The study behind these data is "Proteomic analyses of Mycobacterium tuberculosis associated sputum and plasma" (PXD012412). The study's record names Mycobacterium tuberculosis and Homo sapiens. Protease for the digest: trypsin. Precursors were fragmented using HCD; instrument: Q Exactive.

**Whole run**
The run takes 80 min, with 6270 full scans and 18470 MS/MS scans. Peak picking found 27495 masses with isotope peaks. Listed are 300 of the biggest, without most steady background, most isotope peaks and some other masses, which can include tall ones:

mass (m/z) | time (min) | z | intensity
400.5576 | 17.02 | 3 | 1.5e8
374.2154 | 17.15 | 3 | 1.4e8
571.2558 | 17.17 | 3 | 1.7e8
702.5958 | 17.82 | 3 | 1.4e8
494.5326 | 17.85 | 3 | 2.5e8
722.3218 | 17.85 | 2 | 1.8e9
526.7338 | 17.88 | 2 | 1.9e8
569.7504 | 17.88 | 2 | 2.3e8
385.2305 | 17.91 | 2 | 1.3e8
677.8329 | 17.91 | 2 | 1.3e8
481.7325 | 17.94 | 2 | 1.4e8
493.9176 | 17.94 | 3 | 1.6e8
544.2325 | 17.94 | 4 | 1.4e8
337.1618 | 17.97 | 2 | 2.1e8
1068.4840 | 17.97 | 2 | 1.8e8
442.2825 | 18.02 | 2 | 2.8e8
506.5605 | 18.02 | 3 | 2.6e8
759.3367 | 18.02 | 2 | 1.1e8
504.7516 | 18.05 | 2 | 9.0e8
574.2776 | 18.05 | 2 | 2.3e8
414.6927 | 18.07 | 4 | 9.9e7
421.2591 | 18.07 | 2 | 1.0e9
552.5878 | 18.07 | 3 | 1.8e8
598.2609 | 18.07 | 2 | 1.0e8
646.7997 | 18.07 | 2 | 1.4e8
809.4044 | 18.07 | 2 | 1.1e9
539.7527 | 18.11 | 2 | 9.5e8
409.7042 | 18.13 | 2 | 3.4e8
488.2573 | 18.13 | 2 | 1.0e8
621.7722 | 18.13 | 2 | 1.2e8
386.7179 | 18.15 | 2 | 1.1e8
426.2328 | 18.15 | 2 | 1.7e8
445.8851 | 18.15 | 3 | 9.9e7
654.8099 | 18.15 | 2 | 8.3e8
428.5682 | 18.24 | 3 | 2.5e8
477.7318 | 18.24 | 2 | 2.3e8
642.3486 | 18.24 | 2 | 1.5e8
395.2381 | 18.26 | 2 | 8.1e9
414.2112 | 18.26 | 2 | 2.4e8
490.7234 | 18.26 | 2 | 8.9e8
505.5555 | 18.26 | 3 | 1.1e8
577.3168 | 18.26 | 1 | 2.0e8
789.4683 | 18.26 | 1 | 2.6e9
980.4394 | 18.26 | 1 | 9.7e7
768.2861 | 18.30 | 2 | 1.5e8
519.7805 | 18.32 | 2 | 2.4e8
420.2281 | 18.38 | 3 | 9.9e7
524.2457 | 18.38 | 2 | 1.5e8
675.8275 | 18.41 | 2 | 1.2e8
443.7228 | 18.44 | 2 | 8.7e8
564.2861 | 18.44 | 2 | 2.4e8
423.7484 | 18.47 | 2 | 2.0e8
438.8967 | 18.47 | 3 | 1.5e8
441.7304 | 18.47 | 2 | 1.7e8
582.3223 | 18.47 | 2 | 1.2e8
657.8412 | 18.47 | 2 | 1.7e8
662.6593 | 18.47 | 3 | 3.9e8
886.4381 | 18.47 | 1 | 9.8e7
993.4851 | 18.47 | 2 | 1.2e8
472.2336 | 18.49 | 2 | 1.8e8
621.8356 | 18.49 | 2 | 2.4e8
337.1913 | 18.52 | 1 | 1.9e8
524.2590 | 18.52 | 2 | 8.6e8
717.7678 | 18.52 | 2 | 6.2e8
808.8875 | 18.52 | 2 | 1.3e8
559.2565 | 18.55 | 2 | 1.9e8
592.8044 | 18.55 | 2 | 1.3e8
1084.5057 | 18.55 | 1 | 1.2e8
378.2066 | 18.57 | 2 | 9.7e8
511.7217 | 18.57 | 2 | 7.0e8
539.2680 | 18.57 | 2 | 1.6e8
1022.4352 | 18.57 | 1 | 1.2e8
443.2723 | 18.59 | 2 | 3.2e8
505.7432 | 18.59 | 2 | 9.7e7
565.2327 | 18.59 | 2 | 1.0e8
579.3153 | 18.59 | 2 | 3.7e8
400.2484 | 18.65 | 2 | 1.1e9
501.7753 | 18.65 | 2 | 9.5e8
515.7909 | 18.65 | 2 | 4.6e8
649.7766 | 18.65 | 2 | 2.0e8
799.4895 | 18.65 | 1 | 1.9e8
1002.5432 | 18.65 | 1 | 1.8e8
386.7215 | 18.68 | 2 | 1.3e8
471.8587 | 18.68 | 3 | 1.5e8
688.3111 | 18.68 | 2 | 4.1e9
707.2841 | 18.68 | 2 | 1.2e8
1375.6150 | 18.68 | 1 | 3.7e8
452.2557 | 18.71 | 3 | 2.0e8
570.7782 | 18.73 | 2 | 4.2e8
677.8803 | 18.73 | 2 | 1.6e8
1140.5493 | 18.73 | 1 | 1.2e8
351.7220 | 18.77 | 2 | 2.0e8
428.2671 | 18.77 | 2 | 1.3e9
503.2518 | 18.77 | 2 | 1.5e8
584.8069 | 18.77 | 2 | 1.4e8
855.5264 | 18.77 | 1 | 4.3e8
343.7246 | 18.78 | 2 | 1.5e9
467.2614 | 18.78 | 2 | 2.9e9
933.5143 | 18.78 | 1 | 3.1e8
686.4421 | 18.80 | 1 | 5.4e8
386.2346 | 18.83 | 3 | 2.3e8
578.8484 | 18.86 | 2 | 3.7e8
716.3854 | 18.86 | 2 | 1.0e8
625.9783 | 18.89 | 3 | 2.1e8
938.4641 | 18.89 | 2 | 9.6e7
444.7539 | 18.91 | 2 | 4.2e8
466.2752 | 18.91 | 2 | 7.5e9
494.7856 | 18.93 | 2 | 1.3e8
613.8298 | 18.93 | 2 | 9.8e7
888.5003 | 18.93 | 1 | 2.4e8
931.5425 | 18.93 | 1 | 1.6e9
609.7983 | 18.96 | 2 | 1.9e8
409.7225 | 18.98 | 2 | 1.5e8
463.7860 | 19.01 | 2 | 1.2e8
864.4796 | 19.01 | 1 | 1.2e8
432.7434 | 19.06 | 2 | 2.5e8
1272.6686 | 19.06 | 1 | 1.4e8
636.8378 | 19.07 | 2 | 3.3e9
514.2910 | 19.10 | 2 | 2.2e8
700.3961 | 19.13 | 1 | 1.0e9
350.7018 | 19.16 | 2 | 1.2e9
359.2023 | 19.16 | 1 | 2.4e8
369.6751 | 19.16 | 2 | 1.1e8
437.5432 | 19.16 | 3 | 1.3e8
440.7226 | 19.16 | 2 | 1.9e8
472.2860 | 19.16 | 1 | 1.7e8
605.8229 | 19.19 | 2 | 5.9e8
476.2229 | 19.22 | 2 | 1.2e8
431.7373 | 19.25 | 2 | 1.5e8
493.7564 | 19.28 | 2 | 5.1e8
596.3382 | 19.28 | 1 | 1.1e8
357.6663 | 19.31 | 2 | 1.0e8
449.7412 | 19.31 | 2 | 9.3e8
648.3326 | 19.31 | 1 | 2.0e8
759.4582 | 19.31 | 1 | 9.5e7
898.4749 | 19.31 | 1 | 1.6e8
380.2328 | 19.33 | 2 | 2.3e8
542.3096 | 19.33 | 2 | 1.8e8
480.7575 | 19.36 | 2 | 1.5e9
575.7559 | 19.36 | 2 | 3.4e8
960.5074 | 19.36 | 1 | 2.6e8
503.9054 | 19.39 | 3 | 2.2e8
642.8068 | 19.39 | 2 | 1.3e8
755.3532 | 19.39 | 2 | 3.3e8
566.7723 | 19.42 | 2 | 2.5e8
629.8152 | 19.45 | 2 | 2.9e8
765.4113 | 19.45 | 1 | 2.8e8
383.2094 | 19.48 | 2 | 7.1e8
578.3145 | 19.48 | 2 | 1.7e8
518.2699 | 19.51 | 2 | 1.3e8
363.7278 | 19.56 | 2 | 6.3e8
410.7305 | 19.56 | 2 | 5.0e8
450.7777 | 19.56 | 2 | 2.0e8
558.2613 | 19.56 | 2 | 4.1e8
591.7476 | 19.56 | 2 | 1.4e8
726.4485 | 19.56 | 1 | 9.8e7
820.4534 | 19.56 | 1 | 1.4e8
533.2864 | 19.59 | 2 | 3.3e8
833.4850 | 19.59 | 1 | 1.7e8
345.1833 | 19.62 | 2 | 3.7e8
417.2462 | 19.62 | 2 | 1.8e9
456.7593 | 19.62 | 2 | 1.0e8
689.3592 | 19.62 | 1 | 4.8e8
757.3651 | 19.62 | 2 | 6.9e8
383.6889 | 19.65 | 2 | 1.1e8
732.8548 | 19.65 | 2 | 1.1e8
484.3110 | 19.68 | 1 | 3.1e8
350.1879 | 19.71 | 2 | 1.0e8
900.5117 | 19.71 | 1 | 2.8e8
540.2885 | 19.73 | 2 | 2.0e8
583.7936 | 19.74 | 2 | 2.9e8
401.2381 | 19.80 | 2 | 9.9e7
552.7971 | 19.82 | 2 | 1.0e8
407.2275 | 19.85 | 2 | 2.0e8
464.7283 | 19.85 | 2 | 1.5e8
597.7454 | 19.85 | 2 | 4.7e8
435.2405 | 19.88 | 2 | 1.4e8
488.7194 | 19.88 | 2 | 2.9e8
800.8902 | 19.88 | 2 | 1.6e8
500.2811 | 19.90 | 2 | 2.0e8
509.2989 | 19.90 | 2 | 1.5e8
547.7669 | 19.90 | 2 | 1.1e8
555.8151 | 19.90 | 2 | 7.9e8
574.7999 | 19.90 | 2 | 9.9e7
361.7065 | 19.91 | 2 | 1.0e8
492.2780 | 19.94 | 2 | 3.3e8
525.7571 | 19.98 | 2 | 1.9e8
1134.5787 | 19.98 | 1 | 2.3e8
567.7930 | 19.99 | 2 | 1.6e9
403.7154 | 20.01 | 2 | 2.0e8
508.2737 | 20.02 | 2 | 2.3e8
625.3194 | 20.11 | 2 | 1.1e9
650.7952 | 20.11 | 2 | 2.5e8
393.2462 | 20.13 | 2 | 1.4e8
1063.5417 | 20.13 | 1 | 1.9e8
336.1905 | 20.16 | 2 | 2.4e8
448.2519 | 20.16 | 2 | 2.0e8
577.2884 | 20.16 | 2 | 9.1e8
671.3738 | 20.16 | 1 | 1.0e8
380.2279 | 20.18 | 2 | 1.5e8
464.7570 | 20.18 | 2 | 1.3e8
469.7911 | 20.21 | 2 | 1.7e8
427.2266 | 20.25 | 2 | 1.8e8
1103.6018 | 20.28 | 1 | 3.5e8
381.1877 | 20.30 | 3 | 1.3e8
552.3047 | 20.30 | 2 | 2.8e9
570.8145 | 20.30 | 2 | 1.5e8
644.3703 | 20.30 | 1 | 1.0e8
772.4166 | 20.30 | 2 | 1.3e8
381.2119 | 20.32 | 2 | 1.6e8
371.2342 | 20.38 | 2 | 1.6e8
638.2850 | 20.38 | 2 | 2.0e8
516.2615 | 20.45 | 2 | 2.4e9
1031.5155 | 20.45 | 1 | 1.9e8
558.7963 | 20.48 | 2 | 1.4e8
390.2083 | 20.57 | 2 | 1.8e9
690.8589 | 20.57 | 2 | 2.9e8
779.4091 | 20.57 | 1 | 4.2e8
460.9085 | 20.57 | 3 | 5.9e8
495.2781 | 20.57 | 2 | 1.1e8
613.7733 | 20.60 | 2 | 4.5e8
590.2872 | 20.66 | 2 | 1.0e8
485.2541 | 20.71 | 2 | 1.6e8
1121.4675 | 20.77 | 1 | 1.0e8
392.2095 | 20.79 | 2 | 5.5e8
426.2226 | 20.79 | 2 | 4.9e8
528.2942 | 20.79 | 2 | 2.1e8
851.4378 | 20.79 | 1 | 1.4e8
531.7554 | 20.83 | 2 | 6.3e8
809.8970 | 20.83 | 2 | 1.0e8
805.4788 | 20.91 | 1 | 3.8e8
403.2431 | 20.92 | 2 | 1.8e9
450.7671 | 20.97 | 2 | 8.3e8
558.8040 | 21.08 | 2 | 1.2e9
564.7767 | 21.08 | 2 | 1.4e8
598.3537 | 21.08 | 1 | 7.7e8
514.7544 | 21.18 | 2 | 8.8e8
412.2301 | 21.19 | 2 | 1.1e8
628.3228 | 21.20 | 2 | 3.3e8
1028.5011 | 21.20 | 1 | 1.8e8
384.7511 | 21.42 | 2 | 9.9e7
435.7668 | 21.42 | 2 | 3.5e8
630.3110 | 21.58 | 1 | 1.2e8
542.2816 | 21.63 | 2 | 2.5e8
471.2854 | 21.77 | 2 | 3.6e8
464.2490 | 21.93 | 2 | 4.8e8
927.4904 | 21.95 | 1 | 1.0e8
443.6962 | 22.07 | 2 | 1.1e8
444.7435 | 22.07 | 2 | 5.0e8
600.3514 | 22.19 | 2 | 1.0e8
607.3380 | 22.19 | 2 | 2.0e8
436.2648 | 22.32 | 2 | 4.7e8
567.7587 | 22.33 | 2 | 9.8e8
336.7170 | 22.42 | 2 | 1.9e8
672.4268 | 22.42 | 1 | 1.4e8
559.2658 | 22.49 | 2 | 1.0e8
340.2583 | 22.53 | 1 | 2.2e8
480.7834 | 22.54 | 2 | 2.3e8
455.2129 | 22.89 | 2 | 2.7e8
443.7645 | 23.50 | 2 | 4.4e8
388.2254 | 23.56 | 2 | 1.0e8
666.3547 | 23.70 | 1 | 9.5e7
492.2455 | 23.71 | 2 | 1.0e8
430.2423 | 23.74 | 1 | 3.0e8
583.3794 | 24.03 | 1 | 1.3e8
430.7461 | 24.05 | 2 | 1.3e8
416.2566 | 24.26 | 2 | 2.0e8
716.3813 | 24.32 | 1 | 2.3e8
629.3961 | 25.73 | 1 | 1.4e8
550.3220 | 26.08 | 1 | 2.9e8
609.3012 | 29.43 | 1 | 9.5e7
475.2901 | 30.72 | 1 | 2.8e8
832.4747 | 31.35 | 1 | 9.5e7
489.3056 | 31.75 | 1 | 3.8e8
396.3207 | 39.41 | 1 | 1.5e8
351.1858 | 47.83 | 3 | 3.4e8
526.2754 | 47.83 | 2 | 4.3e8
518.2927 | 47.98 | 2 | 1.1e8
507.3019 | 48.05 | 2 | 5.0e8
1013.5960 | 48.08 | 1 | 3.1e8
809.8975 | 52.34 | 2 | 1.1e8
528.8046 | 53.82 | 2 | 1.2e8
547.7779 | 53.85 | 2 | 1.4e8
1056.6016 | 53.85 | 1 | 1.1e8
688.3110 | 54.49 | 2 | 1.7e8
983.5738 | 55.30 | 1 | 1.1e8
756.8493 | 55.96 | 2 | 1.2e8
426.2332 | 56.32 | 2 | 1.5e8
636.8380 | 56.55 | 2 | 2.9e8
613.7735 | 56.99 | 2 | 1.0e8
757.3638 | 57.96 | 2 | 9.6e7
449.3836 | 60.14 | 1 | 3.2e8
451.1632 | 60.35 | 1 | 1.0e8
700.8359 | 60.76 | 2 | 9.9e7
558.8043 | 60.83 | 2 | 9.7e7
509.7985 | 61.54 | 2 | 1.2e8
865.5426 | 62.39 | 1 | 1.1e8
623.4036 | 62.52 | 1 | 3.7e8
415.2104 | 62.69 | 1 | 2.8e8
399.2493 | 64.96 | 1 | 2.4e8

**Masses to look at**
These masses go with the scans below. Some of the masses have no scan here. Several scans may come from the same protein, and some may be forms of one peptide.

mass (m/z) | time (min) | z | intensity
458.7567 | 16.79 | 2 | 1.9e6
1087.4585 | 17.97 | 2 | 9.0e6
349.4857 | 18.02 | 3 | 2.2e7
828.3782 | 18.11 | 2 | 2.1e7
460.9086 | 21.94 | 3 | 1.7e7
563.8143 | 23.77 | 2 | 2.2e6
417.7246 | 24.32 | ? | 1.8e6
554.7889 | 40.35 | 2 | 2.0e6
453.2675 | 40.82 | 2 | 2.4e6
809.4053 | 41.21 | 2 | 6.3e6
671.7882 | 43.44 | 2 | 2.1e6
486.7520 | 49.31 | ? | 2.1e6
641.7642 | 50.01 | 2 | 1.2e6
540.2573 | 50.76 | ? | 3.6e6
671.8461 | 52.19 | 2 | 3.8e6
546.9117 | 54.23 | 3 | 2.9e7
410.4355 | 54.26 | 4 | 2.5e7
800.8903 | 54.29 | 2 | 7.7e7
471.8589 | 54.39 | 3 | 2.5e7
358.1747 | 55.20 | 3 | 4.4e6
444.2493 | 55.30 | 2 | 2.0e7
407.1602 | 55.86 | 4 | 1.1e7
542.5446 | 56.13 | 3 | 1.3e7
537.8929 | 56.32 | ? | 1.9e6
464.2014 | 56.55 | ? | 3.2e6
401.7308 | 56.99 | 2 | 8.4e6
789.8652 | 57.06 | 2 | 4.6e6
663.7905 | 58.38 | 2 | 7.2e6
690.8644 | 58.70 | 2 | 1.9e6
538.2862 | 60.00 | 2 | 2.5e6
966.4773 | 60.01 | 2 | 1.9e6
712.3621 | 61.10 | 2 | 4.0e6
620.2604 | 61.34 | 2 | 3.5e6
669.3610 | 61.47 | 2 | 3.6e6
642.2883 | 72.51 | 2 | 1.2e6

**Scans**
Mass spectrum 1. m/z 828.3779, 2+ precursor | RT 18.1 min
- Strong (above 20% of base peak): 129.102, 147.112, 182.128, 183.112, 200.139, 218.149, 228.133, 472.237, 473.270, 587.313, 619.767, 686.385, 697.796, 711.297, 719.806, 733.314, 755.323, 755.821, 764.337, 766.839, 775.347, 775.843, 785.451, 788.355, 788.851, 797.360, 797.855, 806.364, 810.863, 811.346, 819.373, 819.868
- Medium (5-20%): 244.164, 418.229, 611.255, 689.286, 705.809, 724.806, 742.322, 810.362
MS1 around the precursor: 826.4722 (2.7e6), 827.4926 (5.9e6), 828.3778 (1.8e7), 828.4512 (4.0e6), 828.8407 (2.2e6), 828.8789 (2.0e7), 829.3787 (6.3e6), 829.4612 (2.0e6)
Fragment annotation: 129.102 y1-H2O, 147.112 y1, 200.139 a2, 218.149 y2, 228.133 b2, 418.229 y4, 705.809 y14-H2O^2, 819.373 p-H2O^2, 819.868 p-NH3^2
Ranking:
* QVGSGVTTDQVQAEAK, carrying a calcium ion in place of two protons (+37.947 Da) at an undetermined site: low
Source protein: Immunoglobulin heavy constant mu (IGHM, P01871) (or a close relative), if the peptide is right

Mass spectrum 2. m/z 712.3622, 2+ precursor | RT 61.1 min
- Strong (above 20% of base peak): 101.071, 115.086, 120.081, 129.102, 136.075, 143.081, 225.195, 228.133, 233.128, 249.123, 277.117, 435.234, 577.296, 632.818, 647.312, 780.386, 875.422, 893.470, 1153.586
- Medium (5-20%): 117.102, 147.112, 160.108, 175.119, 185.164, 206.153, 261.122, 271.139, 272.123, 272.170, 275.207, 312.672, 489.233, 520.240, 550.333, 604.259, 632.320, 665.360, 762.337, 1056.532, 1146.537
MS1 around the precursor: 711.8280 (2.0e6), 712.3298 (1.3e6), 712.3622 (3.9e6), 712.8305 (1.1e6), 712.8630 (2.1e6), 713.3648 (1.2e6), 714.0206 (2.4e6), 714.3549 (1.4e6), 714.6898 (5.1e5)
Fragment annotation: 101.071 immonium Q, 115.086 a1, 120.081 immonium F, 129.102 y1-H2O, 136.075 immonium Y, 143.081 b1, 147.112 y1, 233.128 int(PY-CO), 261.122 int(PY), 271.139 b2, 275.207 y2, 489.233 int(PYLD), 550.333 y4, 577.296 y9^2, 604.259 int(PYLDD), 632.320 y10-H2O^2, 632.818 y10-NH3^2, 665.360 y5, 780.386 y6, 893.470 y7, 1056.532 y8, 1153.586 y9
Ranking:
* (carb)-VQPYLDDFQKK: fairly high
Source protein: Apolipoprotein A-I (APOA1, P02647)

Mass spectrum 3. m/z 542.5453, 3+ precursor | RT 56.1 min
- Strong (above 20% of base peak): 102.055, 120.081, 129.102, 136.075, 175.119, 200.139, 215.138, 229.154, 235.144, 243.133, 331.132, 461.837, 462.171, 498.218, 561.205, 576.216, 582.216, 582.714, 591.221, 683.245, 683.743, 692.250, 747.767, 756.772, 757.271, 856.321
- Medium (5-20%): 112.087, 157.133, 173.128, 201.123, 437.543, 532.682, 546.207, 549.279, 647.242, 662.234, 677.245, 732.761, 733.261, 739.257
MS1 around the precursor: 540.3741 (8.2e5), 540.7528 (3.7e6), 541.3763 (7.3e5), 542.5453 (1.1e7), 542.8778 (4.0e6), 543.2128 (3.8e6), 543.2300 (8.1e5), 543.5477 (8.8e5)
Fragment annotation: 102.055 immonium E, 112.087 immonium R-NH3, 136.075 immonium Y, 175.119 y1, 215.138 a2, 243.133 b2, 461.837 y11^3, 462.171 y11^3+i, 498.218 y3, 683.245 y11-H2O^2, 683.743 y11-NH3^2, 692.250 y11^2, 747.767 y12-H2O^2, 756.772 y12^2, 757.271 y12^2+i
Ranking:
* LESDVSAQMEYC(cam)R plus a calcium ion in place of two protons (+37.947 Da), site not determined: very low
Source protein: Fibrinogen beta chain (FGB, P02675), if the peptide is right

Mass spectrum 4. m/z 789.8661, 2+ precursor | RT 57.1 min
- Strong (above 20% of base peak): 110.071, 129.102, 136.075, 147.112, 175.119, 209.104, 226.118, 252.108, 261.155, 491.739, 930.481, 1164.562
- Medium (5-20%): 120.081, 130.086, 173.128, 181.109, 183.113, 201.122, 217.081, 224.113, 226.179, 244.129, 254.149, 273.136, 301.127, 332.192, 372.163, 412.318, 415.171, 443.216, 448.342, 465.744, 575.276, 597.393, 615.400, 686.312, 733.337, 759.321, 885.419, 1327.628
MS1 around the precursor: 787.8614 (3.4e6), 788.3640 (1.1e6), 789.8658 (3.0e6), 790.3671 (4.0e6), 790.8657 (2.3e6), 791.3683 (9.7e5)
Fragment annotation: 110.071 immonium H, 120.081 immonium F, 129.102 y1-H2O, 130.086 y1-NH3, 136.075 immonium Y, 147.112 y1, 173.128 int(TV-CO), 183.113 int(TV-H2O), 201.122 int(TV), 224.113 a2, 244.129 y2-NH3, 252.108 b2, 261.155 y2, 273.136 int(HY-CO), 301.127 int(HY), 332.192 y3, 415.171 b3, 575.276 y5, 686.312 y6-NH3, 759.321 b7-H2O, 1164.562 y11, 1327.628 y12
Ranking:
* (carb)-AHYGGFTVQNEANK: low
Source protein: Fibrinogen beta chain (FGB, P02675), if the peptide is right

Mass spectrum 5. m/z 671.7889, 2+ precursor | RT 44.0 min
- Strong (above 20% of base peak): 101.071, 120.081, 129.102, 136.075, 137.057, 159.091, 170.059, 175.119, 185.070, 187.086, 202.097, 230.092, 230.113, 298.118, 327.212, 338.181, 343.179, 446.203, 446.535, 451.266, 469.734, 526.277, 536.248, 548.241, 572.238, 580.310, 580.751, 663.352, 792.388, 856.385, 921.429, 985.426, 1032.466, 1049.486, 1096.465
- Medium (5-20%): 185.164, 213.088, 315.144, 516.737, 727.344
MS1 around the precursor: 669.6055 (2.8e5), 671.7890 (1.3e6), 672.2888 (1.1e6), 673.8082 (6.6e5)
Fragment annotation: 101.071 immonium Q, 136.075 immonium Y, 159.091 immonium W, 175.119 y1, 202.097 a1, 230.092 b1, 338.181 y2, 451.266 y3, 548.241 y8-H2O^2, 580.310 y4, 727.344 y5, 792.388 y6-CH4SO, 856.385 y6, 921.429 y7-CH4SO, 985.426 y7, 1049.486 y8-CH4SO, 1096.465 y8-NH3
Ranking:
* (carb)-WQEEM(ox)ELYR: fairly high
Source protein: Apolipoprotein A-I (APOA1, P02647)

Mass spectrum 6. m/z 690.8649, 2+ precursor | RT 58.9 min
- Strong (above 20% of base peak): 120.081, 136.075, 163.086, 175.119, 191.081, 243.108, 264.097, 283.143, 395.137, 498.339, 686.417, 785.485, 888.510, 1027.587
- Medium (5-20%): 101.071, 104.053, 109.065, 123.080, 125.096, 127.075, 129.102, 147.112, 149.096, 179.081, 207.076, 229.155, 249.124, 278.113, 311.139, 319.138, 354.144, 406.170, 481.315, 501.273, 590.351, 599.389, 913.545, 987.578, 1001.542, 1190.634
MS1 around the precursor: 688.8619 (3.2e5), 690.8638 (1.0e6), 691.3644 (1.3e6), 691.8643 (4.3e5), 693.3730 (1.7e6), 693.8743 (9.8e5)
Fragment annotation: 101.071 immonium Q, 120.081 immonium F, 136.075 immonium Y, 163.086 a1, 175.119 y1, 191.081 b1, 243.108 int(NQ), 278.113 int(YN), 354.144 b2, 406.170 int(YNQ), 481.315 y4-NH3, 498.339 y4, 599.389 y5, 686.417 y6, 785.485 y7, 913.545 y8, 1027.587 y9
Ranking:
* (carb)-FYNQVSTPLLR: fairly high
Source protein: Inter-alpha-trypsin inhibitor heavy chain H2 (ITIH2, P19823)

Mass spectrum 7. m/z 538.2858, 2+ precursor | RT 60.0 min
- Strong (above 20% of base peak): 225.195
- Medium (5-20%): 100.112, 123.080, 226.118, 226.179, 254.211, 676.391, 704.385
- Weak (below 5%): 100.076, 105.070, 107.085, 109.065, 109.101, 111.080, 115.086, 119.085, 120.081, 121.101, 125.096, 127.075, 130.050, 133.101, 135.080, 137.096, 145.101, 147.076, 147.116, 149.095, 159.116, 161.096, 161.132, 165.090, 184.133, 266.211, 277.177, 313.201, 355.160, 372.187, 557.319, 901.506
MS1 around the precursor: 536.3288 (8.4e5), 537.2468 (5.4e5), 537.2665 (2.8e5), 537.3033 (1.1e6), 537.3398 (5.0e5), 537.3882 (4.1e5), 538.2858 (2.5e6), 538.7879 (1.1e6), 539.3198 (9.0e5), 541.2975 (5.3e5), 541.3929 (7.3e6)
Fragment annotation: 120.081 immonium F, 130.050 y1-NH3, 147.076 y1, 313.201 b2, 355.160 y3-NH3, 372.187 y3, 557.319 b4, 676.391 a5, 704.385 b5
Ranking:
* (carb)-IRPFFPQQ: very low
Source protein: Fibrinogen beta chain (FGB, P02675), if the peptide is right

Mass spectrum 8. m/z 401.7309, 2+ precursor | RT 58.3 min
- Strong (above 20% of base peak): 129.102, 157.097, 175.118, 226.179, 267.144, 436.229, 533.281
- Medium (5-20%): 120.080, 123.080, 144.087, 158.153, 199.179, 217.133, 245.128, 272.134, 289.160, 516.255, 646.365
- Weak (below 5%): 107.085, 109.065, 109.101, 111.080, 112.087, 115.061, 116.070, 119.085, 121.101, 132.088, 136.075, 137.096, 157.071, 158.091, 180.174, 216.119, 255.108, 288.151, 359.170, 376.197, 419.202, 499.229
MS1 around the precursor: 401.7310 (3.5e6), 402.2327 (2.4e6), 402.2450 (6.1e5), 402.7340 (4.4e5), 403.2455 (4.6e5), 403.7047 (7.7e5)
Fragment annotation: none
Ranking: none found

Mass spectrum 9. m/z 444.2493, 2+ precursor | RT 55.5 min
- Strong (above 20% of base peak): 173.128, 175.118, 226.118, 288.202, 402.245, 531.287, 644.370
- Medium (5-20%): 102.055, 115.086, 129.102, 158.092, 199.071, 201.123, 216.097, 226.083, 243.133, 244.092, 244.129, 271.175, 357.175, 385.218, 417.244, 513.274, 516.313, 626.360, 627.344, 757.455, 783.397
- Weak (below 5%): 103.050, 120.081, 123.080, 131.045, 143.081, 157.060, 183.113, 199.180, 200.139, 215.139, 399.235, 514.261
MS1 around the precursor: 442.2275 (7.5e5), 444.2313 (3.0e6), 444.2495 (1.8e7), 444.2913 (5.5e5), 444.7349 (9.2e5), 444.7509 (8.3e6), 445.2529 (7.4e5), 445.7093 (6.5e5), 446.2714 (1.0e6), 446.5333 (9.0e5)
Fragment annotation: 102.055 immonium E, 103.050 a1, 131.045 b1, 158.092 y1-NH3, 175.118 y1, 215.139 int(LE-CO), 216.097 int(EN-CO), 226.083 int(EN-H2O), 226.118 b2-H2O, 243.133 int(LE), 244.092 int(EN), 244.129 b2, 271.175 y2-NH3, 288.202 y2, 357.175 int(LEN), 385.218 y3-NH3, 402.245 y3, 513.274 y4-H2O, 514.261 y4-NH3, 531.287 y4, 626.360 y5-H2O, 627.344 y5-NH3, 644.370 y5, 757.455 y6
Ranking:
* (carb)-SILENLR: fairly high
Source protein: Fibrinogen beta chain (FGB, P02675)

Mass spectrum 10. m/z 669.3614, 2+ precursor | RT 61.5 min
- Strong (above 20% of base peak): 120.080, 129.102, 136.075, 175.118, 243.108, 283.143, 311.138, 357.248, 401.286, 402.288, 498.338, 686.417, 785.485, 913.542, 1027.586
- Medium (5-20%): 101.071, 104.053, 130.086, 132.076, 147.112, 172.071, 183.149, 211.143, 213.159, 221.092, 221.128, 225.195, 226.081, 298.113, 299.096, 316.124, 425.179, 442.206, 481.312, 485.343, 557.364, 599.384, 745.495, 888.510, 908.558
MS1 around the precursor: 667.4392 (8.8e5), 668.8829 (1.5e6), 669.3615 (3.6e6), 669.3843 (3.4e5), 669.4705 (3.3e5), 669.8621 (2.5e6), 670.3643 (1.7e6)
Compared with scan 6, the neutral mass is about 43.01 Da lighter. The peaks in common include that scan's y1, y4, y5, y6, y7, y8 and y9. Moved by the same mass: that scan's b2 to 311.138.
Fragment annotation: 101.071 immonium Q, 120.080 immonium F, 136.075 immonium Y, 175.118 y1, 183.149 int(PL-CO), 211.143 int(PL), 243.108 int(NQ), 283.143 a2, 311.138 b2, 401.286 y3, 425.179 b3, 481.312 y4-NH3, 498.338 y4, 599.384 y5, 686.417 y6, 785.485 y7, 913.542 y8, 1027.586 y9
Ranking:
* FYNQVSTPLLR: high
Source protein: Inter-alpha-trypsin inhibitor heavy chain H2 (ITIH2, P19823)

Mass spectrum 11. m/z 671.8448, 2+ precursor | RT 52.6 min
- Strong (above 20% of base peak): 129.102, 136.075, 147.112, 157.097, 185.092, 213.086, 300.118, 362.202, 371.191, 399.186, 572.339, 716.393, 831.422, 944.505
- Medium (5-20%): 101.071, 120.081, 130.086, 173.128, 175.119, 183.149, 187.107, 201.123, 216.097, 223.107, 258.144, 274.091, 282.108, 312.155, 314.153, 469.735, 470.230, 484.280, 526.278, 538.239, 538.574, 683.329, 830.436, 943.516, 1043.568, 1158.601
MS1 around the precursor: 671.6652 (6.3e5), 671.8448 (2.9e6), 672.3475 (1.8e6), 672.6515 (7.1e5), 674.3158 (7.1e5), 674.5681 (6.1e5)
Fragment annotation: 101.071 immonium Q, 129.102 y1-H2O, 130.086 y1-NH3, 147.112 y1, 157.097 a2, 173.128 int(IS-CO), 185.092 b2, 201.123 int(IS), 213.086 int(PD), 216.097 int(SQ), 258.144 y2-NH3, 282.108 b3-H2O, 300.118 b3, 312.155 int(PDV), 362.202 y3, 371.191 a4, 399.186 b4, 572.339 y5, 716.393 y7, 831.422 y8, 944.505 y9, 1043.568 y10, 1158.601 y11
Ranking:
* SPDVIN(deam)GSPISQK: high
Source protein: Complement factor H (CFH, P08603)

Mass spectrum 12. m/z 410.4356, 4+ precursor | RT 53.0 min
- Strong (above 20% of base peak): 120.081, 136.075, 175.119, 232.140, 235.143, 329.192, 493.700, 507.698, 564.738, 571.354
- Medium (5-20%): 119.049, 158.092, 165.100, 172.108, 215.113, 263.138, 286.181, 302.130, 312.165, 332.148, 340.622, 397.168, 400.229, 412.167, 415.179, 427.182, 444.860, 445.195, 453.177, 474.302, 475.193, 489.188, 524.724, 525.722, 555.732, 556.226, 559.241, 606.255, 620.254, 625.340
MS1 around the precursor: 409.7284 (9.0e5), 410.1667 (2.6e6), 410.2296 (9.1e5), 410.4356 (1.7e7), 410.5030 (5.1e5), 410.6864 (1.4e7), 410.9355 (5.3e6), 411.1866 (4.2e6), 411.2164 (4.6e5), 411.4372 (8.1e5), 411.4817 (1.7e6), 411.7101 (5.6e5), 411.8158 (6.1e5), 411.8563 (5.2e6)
Fragment annotation: 136.075 immonium Y, 158.092 y1-NH3, 165.100 y3^2, 175.119 y1, 215.113 y2-NH3, 232.140 y2, 235.143 a2, 263.138 b2, 312.165 y3-NH3, 329.192 y3, 400.229 y4, 445.195 y8^2, 559.241 y10^2, 625.340 y6
Ranking:
* YVTSAPMPEPQAPGR with a calcium ion in place of two protons (+37.947 Da); the site is not settled: fairly high
Source protein: Immunoglobulin heavy constant mu (IGHM, P01871) (or a close relative)

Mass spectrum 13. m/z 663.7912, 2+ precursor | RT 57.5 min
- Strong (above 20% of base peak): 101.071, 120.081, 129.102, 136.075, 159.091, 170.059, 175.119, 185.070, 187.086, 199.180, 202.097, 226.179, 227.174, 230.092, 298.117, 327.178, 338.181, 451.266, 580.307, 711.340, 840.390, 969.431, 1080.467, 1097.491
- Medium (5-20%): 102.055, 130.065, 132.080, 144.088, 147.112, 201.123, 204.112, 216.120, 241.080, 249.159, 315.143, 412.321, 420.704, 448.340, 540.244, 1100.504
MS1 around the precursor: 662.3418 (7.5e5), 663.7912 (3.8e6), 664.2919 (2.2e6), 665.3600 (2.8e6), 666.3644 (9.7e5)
Against scan 5, this peptide measures about 16.00 Da lighter. Recurring here: scan 5's b1, y1, y2, y3 and y4. Moved by the same mass: scan 5's y6 to 840.390, y7 to 969.431.
Fragment annotation: 101.071 immonium Q, 102.055 immonium E, 136.075 immonium Y, 159.091 immonium W, 175.119 y1, 202.097 a1, 230.092 b1, 338.181 y2, 451.266 y3, 540.244 y8-H2O^2, 580.307 y4, 840.390 y6, 969.431 y7, 1080.467 y8-NH3, 1097.491 y8
Ranking:
* (carb)-WQEEMELYR: fairly high
Source protein: Apolipoprotein A-I (APOA1, P02647)

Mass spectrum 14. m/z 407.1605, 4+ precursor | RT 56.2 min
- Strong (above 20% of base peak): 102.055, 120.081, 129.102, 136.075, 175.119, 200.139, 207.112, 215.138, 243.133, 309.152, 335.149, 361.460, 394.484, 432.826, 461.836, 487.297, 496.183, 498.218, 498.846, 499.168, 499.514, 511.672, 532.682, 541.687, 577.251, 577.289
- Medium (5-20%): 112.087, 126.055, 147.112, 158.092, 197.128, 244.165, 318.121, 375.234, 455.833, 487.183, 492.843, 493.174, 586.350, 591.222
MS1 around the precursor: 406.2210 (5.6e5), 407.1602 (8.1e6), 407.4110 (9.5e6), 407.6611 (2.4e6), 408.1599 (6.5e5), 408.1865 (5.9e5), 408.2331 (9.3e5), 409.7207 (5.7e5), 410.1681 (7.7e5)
Fragment annotation: 102.055 immonium E, 112.087 immonium R-NH3, 136.075 immonium Y, 158.092 y1-NH3, 175.119 y1, 215.138 a2, 243.133 b2, 318.121 y2-NH3, 335.149 y2, 532.682 y8-H2O^2, 541.687 y8^2, 591.222 y9^2
Ranking:
* LESDVSAQMEYC(cam)R and a calcium ion in place of two protons (+37.947 Da), position not fixed by the fragments: fairly high
Source protein: Fibrinogen beta chain (FGB, P02675)

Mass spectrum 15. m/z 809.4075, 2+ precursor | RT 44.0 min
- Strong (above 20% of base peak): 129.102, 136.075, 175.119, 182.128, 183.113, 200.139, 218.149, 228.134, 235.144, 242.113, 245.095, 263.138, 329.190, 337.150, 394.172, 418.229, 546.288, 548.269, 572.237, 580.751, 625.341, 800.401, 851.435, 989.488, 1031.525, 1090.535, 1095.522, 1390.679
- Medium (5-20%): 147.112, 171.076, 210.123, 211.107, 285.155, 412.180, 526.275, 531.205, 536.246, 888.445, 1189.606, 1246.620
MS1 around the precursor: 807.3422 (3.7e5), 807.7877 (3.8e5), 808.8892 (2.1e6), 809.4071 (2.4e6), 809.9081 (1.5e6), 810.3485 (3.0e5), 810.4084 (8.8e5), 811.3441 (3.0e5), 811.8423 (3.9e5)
Fragment annotation: 129.102 y1-H2O, 147.112 y1, 200.139 a2, 210.123 b2-H2O, 211.107 b2-NH3, 218.149 y2, 228.134 b2, 285.155 b3, 412.180 b5-NH3, 418.229 y4, 546.288 y5, 800.401 p-H2O^2, 888.445 y8, 989.488 y9, 1090.535 y10, 1189.606 y11, 1246.620 y12, 1390.679 y14
Ranking:
* QVGSGVTTDQVQAEAK: high
Source protein: Immunoglobulin heavy constant mu (IGHM, P01871) (or a close relative)
Likely interfering peptide: YVTSAPM(ox)PEPQAPGR [z=2] - 175.119 y1, 263.138 b2, 329.190 y3, 625.341 y6, 851.435 y8, 1095.522 y10

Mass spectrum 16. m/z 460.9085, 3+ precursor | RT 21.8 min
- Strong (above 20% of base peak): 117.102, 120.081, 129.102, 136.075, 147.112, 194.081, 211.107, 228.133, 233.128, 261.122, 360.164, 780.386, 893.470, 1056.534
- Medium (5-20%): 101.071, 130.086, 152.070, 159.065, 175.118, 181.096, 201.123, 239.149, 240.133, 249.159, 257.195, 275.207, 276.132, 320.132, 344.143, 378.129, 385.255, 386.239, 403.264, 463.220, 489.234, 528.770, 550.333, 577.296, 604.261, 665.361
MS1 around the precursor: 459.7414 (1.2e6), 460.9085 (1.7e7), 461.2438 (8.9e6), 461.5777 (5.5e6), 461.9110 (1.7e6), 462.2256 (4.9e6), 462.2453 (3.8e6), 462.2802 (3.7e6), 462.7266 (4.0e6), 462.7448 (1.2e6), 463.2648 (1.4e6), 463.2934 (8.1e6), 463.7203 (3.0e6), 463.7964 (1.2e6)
Relative to scan 2, this peptide measures about 43.01 Da lighter. The peaks in common include that scan's y1, y2, y4, y5, y6, y7, y8 and y9^2. Shifted by that mass: scan 2's b2 to 228.133.
Fragment annotation: 101.071 immonium Q, 120.081 immonium F, 129.102 y1-H2O, 130.086 y1-NH3, 136.075 immonium Y, 147.112 y1, 211.107 b2-NH3, 228.133 b2, 233.128 int(PY-CO), 257.195 y2-H2O, 261.122 int(PY), 275.207 y2, 276.132 int(FQ), 344.143 int(LDD), 378.129 int(DDF), 385.255 y3-H2O, 386.239 y3-NH3, 403.264 y3, 489.234 int(PYLD), 528.770 y8^2, 550.333 y4, 577.296 y9^2, 604.261 int(PYLDD), 665.361 y5, 780.386 y6, 893.470 y7, 1056.534 y8
Ranking:
* VQPYLDDFQKK: high
Source protein: Apolipoprotein A-I (APOA1, P02647)

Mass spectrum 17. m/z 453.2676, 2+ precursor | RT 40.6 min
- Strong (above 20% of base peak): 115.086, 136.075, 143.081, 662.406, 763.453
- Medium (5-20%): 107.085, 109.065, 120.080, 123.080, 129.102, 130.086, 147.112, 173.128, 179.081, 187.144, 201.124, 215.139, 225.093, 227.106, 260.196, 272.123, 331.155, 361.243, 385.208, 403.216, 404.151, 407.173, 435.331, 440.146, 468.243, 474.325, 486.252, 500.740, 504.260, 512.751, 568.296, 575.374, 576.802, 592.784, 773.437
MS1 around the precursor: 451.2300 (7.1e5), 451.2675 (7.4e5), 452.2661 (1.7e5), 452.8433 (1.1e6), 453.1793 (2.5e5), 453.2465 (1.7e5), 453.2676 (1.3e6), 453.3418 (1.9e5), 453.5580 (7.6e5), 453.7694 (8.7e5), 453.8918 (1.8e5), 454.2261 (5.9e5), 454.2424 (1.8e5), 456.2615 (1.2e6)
Fragment annotation: 115.086 a1, 129.102 y1-H2O, 130.086 y1-NH3, 143.081 b1, 147.112 y1, 187.144 int(TL-CO), 215.139 int(TL), 260.196 y2, 361.243 y3, 403.216 int(TSTL), 474.325 y4, 575.374 y5, 662.406 y6, 763.453 y7
Ranking:
* (carb)-VTSTLTIK: fairly high
Source protein: Immunoglobulin heavy constant mu (IGHM, P01871) (or a close relative)

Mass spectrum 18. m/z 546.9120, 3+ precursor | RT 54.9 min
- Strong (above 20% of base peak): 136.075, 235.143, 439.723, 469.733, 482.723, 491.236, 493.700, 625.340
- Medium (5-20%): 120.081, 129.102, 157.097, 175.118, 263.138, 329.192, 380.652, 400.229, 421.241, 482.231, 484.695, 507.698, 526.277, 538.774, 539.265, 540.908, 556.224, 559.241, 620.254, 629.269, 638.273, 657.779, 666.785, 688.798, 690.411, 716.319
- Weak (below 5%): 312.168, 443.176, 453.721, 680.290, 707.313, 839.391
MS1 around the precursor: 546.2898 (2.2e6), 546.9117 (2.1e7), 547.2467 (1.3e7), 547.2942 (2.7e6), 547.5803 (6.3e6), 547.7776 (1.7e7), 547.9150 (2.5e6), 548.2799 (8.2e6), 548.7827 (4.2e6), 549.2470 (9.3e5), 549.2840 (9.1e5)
Same neutral mass as scan 12, at another charge, but 2 min later. Recurring here: scan 12's b2, y1, y3, y4, y6 and y10^2.
Fragment annotation: 136.075 immonium Y, 175.118 y1, 235.143 a2, 263.138 b2, 312.168 y3-NH3, 329.192 y3, 400.229 y4, 540.908 p-H2O^3, 559.241 y10^2, 625.340 y6, 629.269 y12-H2O^2, 638.273 y12^2, 680.290 y13-NH3^2, 688.798 y13^2
Ranking:
* YVTSAPMPEPQAPGR + a calcium ion in place of two protons (+37.947 Da) (site open): fairly high
Source protein: Immunoglobulin heavy constant mu (IGHM, P01871) (or a close relative)

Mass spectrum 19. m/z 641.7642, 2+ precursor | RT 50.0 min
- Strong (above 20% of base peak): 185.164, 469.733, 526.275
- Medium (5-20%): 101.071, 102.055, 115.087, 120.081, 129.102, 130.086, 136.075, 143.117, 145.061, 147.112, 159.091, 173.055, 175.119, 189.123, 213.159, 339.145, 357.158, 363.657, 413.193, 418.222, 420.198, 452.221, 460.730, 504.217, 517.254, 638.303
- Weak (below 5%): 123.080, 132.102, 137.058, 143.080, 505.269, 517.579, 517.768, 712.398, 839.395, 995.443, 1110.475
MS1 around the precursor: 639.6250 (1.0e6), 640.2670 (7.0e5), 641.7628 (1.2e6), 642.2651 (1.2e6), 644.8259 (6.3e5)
Fragment annotation: 102.055 immonium E, 136.075 immonium Y, 145.061 a1, 159.091 immonium W, 173.055 b1, 175.119 y1, 452.221 y3, 638.303 y4, 995.443 y8, 1110.475 y9
Ranking:
* (carb)-EDGGGWWYNR: medium
Source protein: Fibrinogen beta chain (FGB, P02675), if the peptide is right

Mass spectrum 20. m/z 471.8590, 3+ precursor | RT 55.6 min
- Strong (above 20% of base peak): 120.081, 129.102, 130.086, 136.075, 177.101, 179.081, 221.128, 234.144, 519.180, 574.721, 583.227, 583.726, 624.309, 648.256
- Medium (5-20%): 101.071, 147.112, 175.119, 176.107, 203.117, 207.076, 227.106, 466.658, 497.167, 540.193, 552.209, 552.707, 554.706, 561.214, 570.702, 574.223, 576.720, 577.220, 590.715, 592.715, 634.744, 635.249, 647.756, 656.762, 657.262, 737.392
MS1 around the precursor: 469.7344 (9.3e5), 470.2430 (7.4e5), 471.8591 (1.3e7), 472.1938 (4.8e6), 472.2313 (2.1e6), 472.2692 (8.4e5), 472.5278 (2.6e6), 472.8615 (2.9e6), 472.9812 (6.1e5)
Fragment annotation: 120.081 immonium F, 129.102 y1-H2O, 130.086 y1-NH3, 136.075 immonium Y, 147.112 y1, 221.128 a2, 234.144 y2, 574.223 y10-H2O^2, 574.721 y10-NH3^2, 583.227 y10^2, 583.726 y10^2+i, 647.756 y11-H2O^2, 648.256 y11-NH3^2, 656.762 y11^2, 657.262 y11^2+i
Ranking:
* TFTC(cam)TAAYPESK and a calcium ion in place of two protons (+37.947 Da), position not fixed by the fragments: low
Source protein: Immunoglobulin heavy constant alpha 1 (IGHA1, P01876), if the peptide is right

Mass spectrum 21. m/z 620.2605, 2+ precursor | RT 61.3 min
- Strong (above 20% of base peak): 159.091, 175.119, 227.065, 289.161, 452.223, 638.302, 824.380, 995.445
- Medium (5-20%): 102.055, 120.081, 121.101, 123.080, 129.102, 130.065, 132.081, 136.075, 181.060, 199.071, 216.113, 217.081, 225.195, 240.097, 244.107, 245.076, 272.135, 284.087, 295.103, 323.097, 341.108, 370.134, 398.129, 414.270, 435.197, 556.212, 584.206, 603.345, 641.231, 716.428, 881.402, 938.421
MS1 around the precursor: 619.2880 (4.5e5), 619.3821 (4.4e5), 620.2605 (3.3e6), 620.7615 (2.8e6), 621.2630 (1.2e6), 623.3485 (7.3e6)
Fragment annotation: 102.055 a1, 136.075 immonium Y, 159.091 immonium W, 175.119 y1, 216.113 int(GW-CO), 217.081 a2, 227.065 b2-H2O, 244.107 int(GW), 245.076 b2, 272.135 y2-NH3, 284.087 b3-H2O, 289.161 y2, 341.108 b4-H2O, 398.129 b5-H2O, 435.197 y3-NH3, 452.223 y3, 584.206 b6-H2O, 638.302 y4, 824.380 y5, 881.402 y6, 938.421 y7, 995.445 y8
Ranking:
* EDGGGWWYNR: high
Source protein: Fibrinogen beta chain (FGB, P02675)

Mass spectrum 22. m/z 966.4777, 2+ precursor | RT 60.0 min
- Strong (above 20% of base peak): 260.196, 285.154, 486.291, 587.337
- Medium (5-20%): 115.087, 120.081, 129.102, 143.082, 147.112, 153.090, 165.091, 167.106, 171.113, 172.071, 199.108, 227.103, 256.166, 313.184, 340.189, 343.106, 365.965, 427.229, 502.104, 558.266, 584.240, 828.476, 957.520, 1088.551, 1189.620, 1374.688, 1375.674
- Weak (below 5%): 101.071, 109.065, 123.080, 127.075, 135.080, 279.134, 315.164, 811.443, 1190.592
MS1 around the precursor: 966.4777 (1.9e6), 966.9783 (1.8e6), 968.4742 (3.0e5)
Fragment annotation: 101.071 immonium Q, 115.087 a1, 129.102 y1-H2O, 143.082 b1, 147.112 y1, 171.113 int(IG), 172.071 int(GN), 199.108 int(TP), 227.103 int(PE), 256.166 b2, 260.196 y2, 285.154 int(IGN), 313.184 b3, 427.229 b4, 486.291 y4, 558.266 b5, 587.337 y5, 811.443 y7-NH3, 828.476 y7, 957.520 y8, 1088.551 y9, 1189.620 y10, 1374.688 y12
Ranking:
* (carb)-VIGNMGQTMEQLTPELK: fairly high
Source protein: Apolipoprotein B-100 (APOB, P04114)

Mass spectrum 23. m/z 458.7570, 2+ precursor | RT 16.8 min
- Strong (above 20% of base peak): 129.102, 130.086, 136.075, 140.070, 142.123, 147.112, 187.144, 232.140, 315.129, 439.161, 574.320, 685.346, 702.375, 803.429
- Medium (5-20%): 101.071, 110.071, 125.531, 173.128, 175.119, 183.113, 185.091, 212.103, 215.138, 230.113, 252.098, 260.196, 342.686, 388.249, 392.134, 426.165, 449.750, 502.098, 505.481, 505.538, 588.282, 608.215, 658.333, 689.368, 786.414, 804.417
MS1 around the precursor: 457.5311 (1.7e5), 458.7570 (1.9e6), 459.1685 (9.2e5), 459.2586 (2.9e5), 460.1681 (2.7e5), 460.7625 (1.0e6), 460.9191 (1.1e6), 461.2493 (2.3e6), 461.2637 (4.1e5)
Fragment annotation: 101.071 immonium Q, 129.102 y1-H2O, 130.086 y1-NH3, 147.112 y1, 187.144 a2, 212.103 int(TQ-H2O), 215.138 b2, 230.113 int(TQ), 260.196 y2, 315.129 int(QDA), 342.686 y6-H2O^2, 388.249 y3, 449.750 p-H2O^2, 574.320 y5, 685.346 y6-NH3, 702.375 y6, 803.429 y7
Ranking:
* ITQDAQLK: high
Source protein: Corticosteroid-binding globulin (SERPINA6, P08185)

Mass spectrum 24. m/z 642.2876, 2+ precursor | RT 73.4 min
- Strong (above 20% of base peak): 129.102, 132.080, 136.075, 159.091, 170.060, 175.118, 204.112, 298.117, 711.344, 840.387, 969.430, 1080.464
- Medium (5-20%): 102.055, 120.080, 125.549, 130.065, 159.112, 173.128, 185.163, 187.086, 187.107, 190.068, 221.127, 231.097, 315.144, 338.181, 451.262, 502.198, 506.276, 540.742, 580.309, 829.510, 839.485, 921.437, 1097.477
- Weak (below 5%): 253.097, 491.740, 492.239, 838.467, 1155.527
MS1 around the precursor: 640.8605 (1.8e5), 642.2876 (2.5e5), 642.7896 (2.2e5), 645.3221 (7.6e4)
Relative to scan 13, the neutral mass is about 43.01 Da lighter. Recurring here: that scan's y1, y2, y3, y4, y6, y7 and y8.
Fragment annotation: 102.055 immonium E, 136.075 immonium Y, 159.091 immonium W, 175.118 y1, 298.117 b2-NH3, 315.144 b2, 338.181 y2, 451.262 y3, 580.309 y4, 711.344 y5, 840.387 y6, 969.430 y7, 1080.464 y8-NH3, 1097.477 y8
Ranking:
* WQEEMELYR: high
Source protein: Apolipoprotein A-I (APOA1, P02647)

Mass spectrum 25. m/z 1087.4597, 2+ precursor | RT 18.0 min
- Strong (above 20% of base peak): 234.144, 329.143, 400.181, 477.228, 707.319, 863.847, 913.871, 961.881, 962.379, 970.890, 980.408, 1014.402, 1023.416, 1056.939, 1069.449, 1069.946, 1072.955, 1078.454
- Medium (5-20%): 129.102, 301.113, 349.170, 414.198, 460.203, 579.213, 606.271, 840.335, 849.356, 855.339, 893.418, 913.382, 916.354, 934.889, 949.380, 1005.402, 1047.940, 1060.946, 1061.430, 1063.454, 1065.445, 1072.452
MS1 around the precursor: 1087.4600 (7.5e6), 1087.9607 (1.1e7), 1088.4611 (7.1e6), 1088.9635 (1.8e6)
Fragment annotation: 129.102 y1-H2O, 234.144 y2, 301.113 int(DNA), 329.143 b3, 349.170 y3, 400.181 b4, 414.198 int(DNAL), 460.203 y4-NH3, 477.228 y4, 606.271 y5, 707.319 y6, 893.418 y8, 980.408 y18^2, 1078.454 p-H2O^2
Ranking:
* VDNALQSGNSQESVTEQDSK with a calcium ion in place of two protons (+37.947 Da) (unlocalised): low
Source protein: Immunoglobulin kappa light chain (P0DOX7) (or a close relative), if the peptide is right

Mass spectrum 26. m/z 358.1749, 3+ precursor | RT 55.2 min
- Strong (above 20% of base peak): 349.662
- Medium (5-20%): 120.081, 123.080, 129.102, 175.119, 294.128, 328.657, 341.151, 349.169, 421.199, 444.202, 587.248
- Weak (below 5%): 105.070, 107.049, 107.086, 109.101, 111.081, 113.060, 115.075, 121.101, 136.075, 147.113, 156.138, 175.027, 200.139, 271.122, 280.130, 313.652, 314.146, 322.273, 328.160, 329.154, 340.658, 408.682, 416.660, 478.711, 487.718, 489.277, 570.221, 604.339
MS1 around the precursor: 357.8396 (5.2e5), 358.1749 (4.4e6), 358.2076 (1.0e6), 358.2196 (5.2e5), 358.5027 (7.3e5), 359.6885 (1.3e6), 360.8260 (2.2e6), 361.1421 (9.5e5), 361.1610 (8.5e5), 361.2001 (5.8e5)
Fragment annotation: none
Ranking: none found

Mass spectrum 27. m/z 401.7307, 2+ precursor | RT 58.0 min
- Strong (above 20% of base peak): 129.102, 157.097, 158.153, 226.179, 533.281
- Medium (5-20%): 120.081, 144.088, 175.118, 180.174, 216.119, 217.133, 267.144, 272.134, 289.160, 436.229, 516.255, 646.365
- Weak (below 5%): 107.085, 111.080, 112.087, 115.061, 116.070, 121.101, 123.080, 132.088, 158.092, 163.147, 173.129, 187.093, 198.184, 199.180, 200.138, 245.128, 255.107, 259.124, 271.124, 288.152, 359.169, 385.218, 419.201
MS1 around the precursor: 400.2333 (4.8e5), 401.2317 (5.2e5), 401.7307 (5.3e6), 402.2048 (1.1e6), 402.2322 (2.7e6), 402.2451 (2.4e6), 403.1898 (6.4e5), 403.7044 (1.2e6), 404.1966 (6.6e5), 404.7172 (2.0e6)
Fragment annotation: none
Ranking: unassigned

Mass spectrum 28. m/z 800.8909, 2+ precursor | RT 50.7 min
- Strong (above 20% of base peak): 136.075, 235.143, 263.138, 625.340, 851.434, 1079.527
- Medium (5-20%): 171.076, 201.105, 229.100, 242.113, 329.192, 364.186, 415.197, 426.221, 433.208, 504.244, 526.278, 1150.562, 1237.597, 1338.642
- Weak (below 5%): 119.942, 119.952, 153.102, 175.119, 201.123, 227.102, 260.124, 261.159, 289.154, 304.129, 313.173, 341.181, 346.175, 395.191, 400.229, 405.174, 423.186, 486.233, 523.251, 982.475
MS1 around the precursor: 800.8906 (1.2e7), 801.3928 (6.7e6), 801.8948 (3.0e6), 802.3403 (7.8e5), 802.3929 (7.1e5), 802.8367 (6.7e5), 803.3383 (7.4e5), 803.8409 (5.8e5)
Compared with scan 12, this peptide measures about 37.95 Da lighter. Shared peaks include scan 12's b2, y1, y3, y4 and y6. Shifted by that mass, divided by the ion's charge: scan 12's y8^2 to 426.221.
Fragment annotation: 136.075 immonium Y, 175.119 y1, 201.105 int(PM-CO), 201.123 int(VT), 227.102 int(PE), 229.100 int(PM), 235.143 a2, 242.113 int(TSA-H2O), 260.124 int(TSA), 263.138 b2, 329.192 y3, 346.175 b3-H2O, 364.186 b3, 400.229 y4, 426.221 y8^2, 433.208 b4-H2O, 504.244 b5-H2O, 523.251 int(PEPQA), 625.340 y6, 851.434 y8, 982.475 y9, 1079.527 y10, 1150.562 y11, 1237.597 y12, 1338.642 y13
Ranking:
* YVTSAPMPEPQAPGR: high
Source protein: Immunoglobulin heavy constant mu (IGHM, P01871) (or a close relative)

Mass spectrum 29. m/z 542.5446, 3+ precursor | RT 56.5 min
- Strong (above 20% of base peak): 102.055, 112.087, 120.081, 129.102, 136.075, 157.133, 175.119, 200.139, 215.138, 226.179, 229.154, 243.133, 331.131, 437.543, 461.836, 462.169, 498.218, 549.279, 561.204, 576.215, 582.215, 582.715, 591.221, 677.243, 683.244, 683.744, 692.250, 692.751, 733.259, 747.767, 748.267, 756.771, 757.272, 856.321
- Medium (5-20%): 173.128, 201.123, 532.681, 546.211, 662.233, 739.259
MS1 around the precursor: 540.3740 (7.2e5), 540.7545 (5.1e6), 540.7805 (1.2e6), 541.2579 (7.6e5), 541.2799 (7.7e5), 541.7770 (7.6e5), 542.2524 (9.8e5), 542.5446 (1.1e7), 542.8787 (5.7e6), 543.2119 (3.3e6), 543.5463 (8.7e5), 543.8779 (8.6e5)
Fragment annotation: 102.055 immonium E, 112.087 immonium R-NH3, 136.075 immonium Y, 175.119 y1, 215.138 a2, 243.133 b2, 461.836 y11^3, 462.169 y11^3+i, 683.244 y11-H2O^2, 683.744 y11-NH3^2, 692.250 y11^2, 692.751 y11^2+i, 747.767 y12-H2O^2, 748.267 y12-H2O^2+i, 756.771 y12^2, 757.272 y12^2+i
Ranking:
* LESDVSAQMEYC(cam)R with a calcium ion in place of two protons (+37.947 Da) (unlocalised): low
Source protein: Fibrinogen beta chain (FGB, P02675), if the peptide is right

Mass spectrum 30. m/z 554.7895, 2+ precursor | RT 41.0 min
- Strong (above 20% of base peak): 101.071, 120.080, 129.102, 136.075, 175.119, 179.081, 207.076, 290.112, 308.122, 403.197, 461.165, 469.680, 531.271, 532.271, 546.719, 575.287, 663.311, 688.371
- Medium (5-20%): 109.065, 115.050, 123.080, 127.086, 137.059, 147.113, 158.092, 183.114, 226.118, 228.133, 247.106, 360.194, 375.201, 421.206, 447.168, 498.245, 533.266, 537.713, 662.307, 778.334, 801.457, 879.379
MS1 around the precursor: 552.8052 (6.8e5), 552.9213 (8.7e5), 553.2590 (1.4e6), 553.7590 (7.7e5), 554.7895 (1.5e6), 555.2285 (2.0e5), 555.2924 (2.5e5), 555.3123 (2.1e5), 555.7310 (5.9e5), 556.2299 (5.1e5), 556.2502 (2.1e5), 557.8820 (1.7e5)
Fragment annotation: 101.071 immonium Q, 136.075 immonium Y, 158.092 y1-NH3, 175.119 y1, 290.112 b2-H2O, 308.122 b2, 403.197 b3-H2O, 421.206 b3, 688.371 y6, 801.457 y7
Ranking:
* (carb)-TYISLANQR: very low
Source protein: Hydrocephalus-inducing protein homolog (HYDIN, Q4G0P3), if the peptide is right

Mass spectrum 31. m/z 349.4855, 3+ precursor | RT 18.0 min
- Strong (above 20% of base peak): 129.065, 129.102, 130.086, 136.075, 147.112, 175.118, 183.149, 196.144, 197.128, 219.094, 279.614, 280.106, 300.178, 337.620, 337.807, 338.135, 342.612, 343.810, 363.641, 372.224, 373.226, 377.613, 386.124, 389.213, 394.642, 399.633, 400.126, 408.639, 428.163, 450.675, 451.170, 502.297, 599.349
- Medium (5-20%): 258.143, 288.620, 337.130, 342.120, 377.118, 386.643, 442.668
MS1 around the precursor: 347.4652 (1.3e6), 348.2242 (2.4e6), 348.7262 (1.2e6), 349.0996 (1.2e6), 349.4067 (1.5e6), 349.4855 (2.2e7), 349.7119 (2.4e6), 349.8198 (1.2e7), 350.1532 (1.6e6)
Fragment annotation: none
Ranking: no peptide assigned

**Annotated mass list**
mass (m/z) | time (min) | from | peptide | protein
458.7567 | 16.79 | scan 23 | ITQDAQLK | SERPINA6
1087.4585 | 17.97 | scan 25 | VDNALQSGNSQESVTEQDSK with a calcium ion in place of two protons (+37.947 Da) (unlocalised) (only a guess) | Immunoglobulin kappa light chain (P0DOX7) (or a close relative), if the peptide is right
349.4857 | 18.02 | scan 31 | unknown | -
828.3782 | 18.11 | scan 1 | QVGSGVTTDQVQAEAK with a calcium ion in place of two protons (+37.947 Da) (unlocalised) (only a guess) | IGHM (or a close relative), if the peptide is right
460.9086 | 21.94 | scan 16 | VQPYLDDFQKK | APOA1
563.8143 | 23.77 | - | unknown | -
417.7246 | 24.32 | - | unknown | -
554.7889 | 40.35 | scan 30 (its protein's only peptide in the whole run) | (carb)-TYISLANQR (only a guess) | HYDIN, if the peptide is right (rests on one peptide)
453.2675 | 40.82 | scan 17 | (carb)-VTSTLTIK | IGHM (or a close relative)
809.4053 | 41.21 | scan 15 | QVGSGVTTDQVQAEAK | IGHM (or a close relative)
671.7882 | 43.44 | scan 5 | (carb)-WQEEM(ox)ELYR | APOA1
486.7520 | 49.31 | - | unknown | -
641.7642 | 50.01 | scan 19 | (carb)-EDGGGWWYNR (uncertain) | FGB, if the peptide is right
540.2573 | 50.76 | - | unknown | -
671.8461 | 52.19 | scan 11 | SPDVIN(deam)GSPISQK | CFH
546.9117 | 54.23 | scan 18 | YVTSAPMPEPQAPGR and a calcium ion in place of two protons (+37.947 Da), position not fixed by the fragments | IGHM (or a close relative)
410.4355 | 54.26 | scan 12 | YVTSAPMPEPQAPGR + a calcium ion in place of two protons (+37.947 Da) (site open) | IGHM (or a close relative)
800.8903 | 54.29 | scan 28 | YVTSAPMPEPQAPGR | IGHM (or a close relative)
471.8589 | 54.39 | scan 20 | TFTC(cam)TAAYPESK plus a calcium ion in place of two protons (+37.947 Da), site not determined (only a guess) | IGHA1, if the peptide is right
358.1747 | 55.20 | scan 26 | unknown | -
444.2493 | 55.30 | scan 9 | (carb)-SILENLR | FGB
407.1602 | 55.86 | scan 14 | LESDVSAQMEYC(cam)R plus a calcium ion in place of two protons (+37.947 Da), site not determined | FGB
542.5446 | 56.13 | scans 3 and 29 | LESDVSAQMEYC(cam)R with a calcium ion in place of two protons (+37.947 Da) (unlocalised) (only a guess) | FGB, if the peptide is right
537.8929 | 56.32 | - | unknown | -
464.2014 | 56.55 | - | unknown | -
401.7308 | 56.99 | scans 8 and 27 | unknown | -
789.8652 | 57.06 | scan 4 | (carb)-AHYGGFTVQNEANK (only a guess) | FGB, if the peptide is right
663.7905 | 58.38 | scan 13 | (carb)-WQEEMELYR | APOA1
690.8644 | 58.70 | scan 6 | (carb)-FYNQVSTPLLR | ITIH2
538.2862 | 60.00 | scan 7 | (carb)-IRPFFPQQ (only a guess) | FGB, if the peptide is right
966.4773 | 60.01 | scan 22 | (carb)-VIGNMGQTMEQLTPELK | APOB
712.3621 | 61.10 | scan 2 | (carb)-VQPYLDDFQKK | APOA1
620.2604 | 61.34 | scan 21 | EDGGGWWYNR | FGB
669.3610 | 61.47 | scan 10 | FYNQVSTPLLR | ITIH2
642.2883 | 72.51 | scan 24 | WQEEMELYR | APOA1

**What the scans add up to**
- Scans 2, 5, 13, 16 and 24: 2 peptides of Apolipoprotein A-I (APOA1, P02647). These scans cover residues 121-140 of its 267 residues.
- Scans 9, 14 and 21: 3 peptides of Fibrinogen beta chain (FGB, P02675). These scans cover residues 200-206, 212-224 and 427-436 of its 491 residues. Scans 3, 4, 7, 19 and 29 may belong here too.
- Scans 12, 15, 17, 18 and 28: 3 peptides of Immunoglobulin heavy constant mu (IGHM, P01871). These scans cover residues 154-169, 178-185 and 377-391 of its 474 residues. Each could also come from a close relative. Scan 1 may belong here too.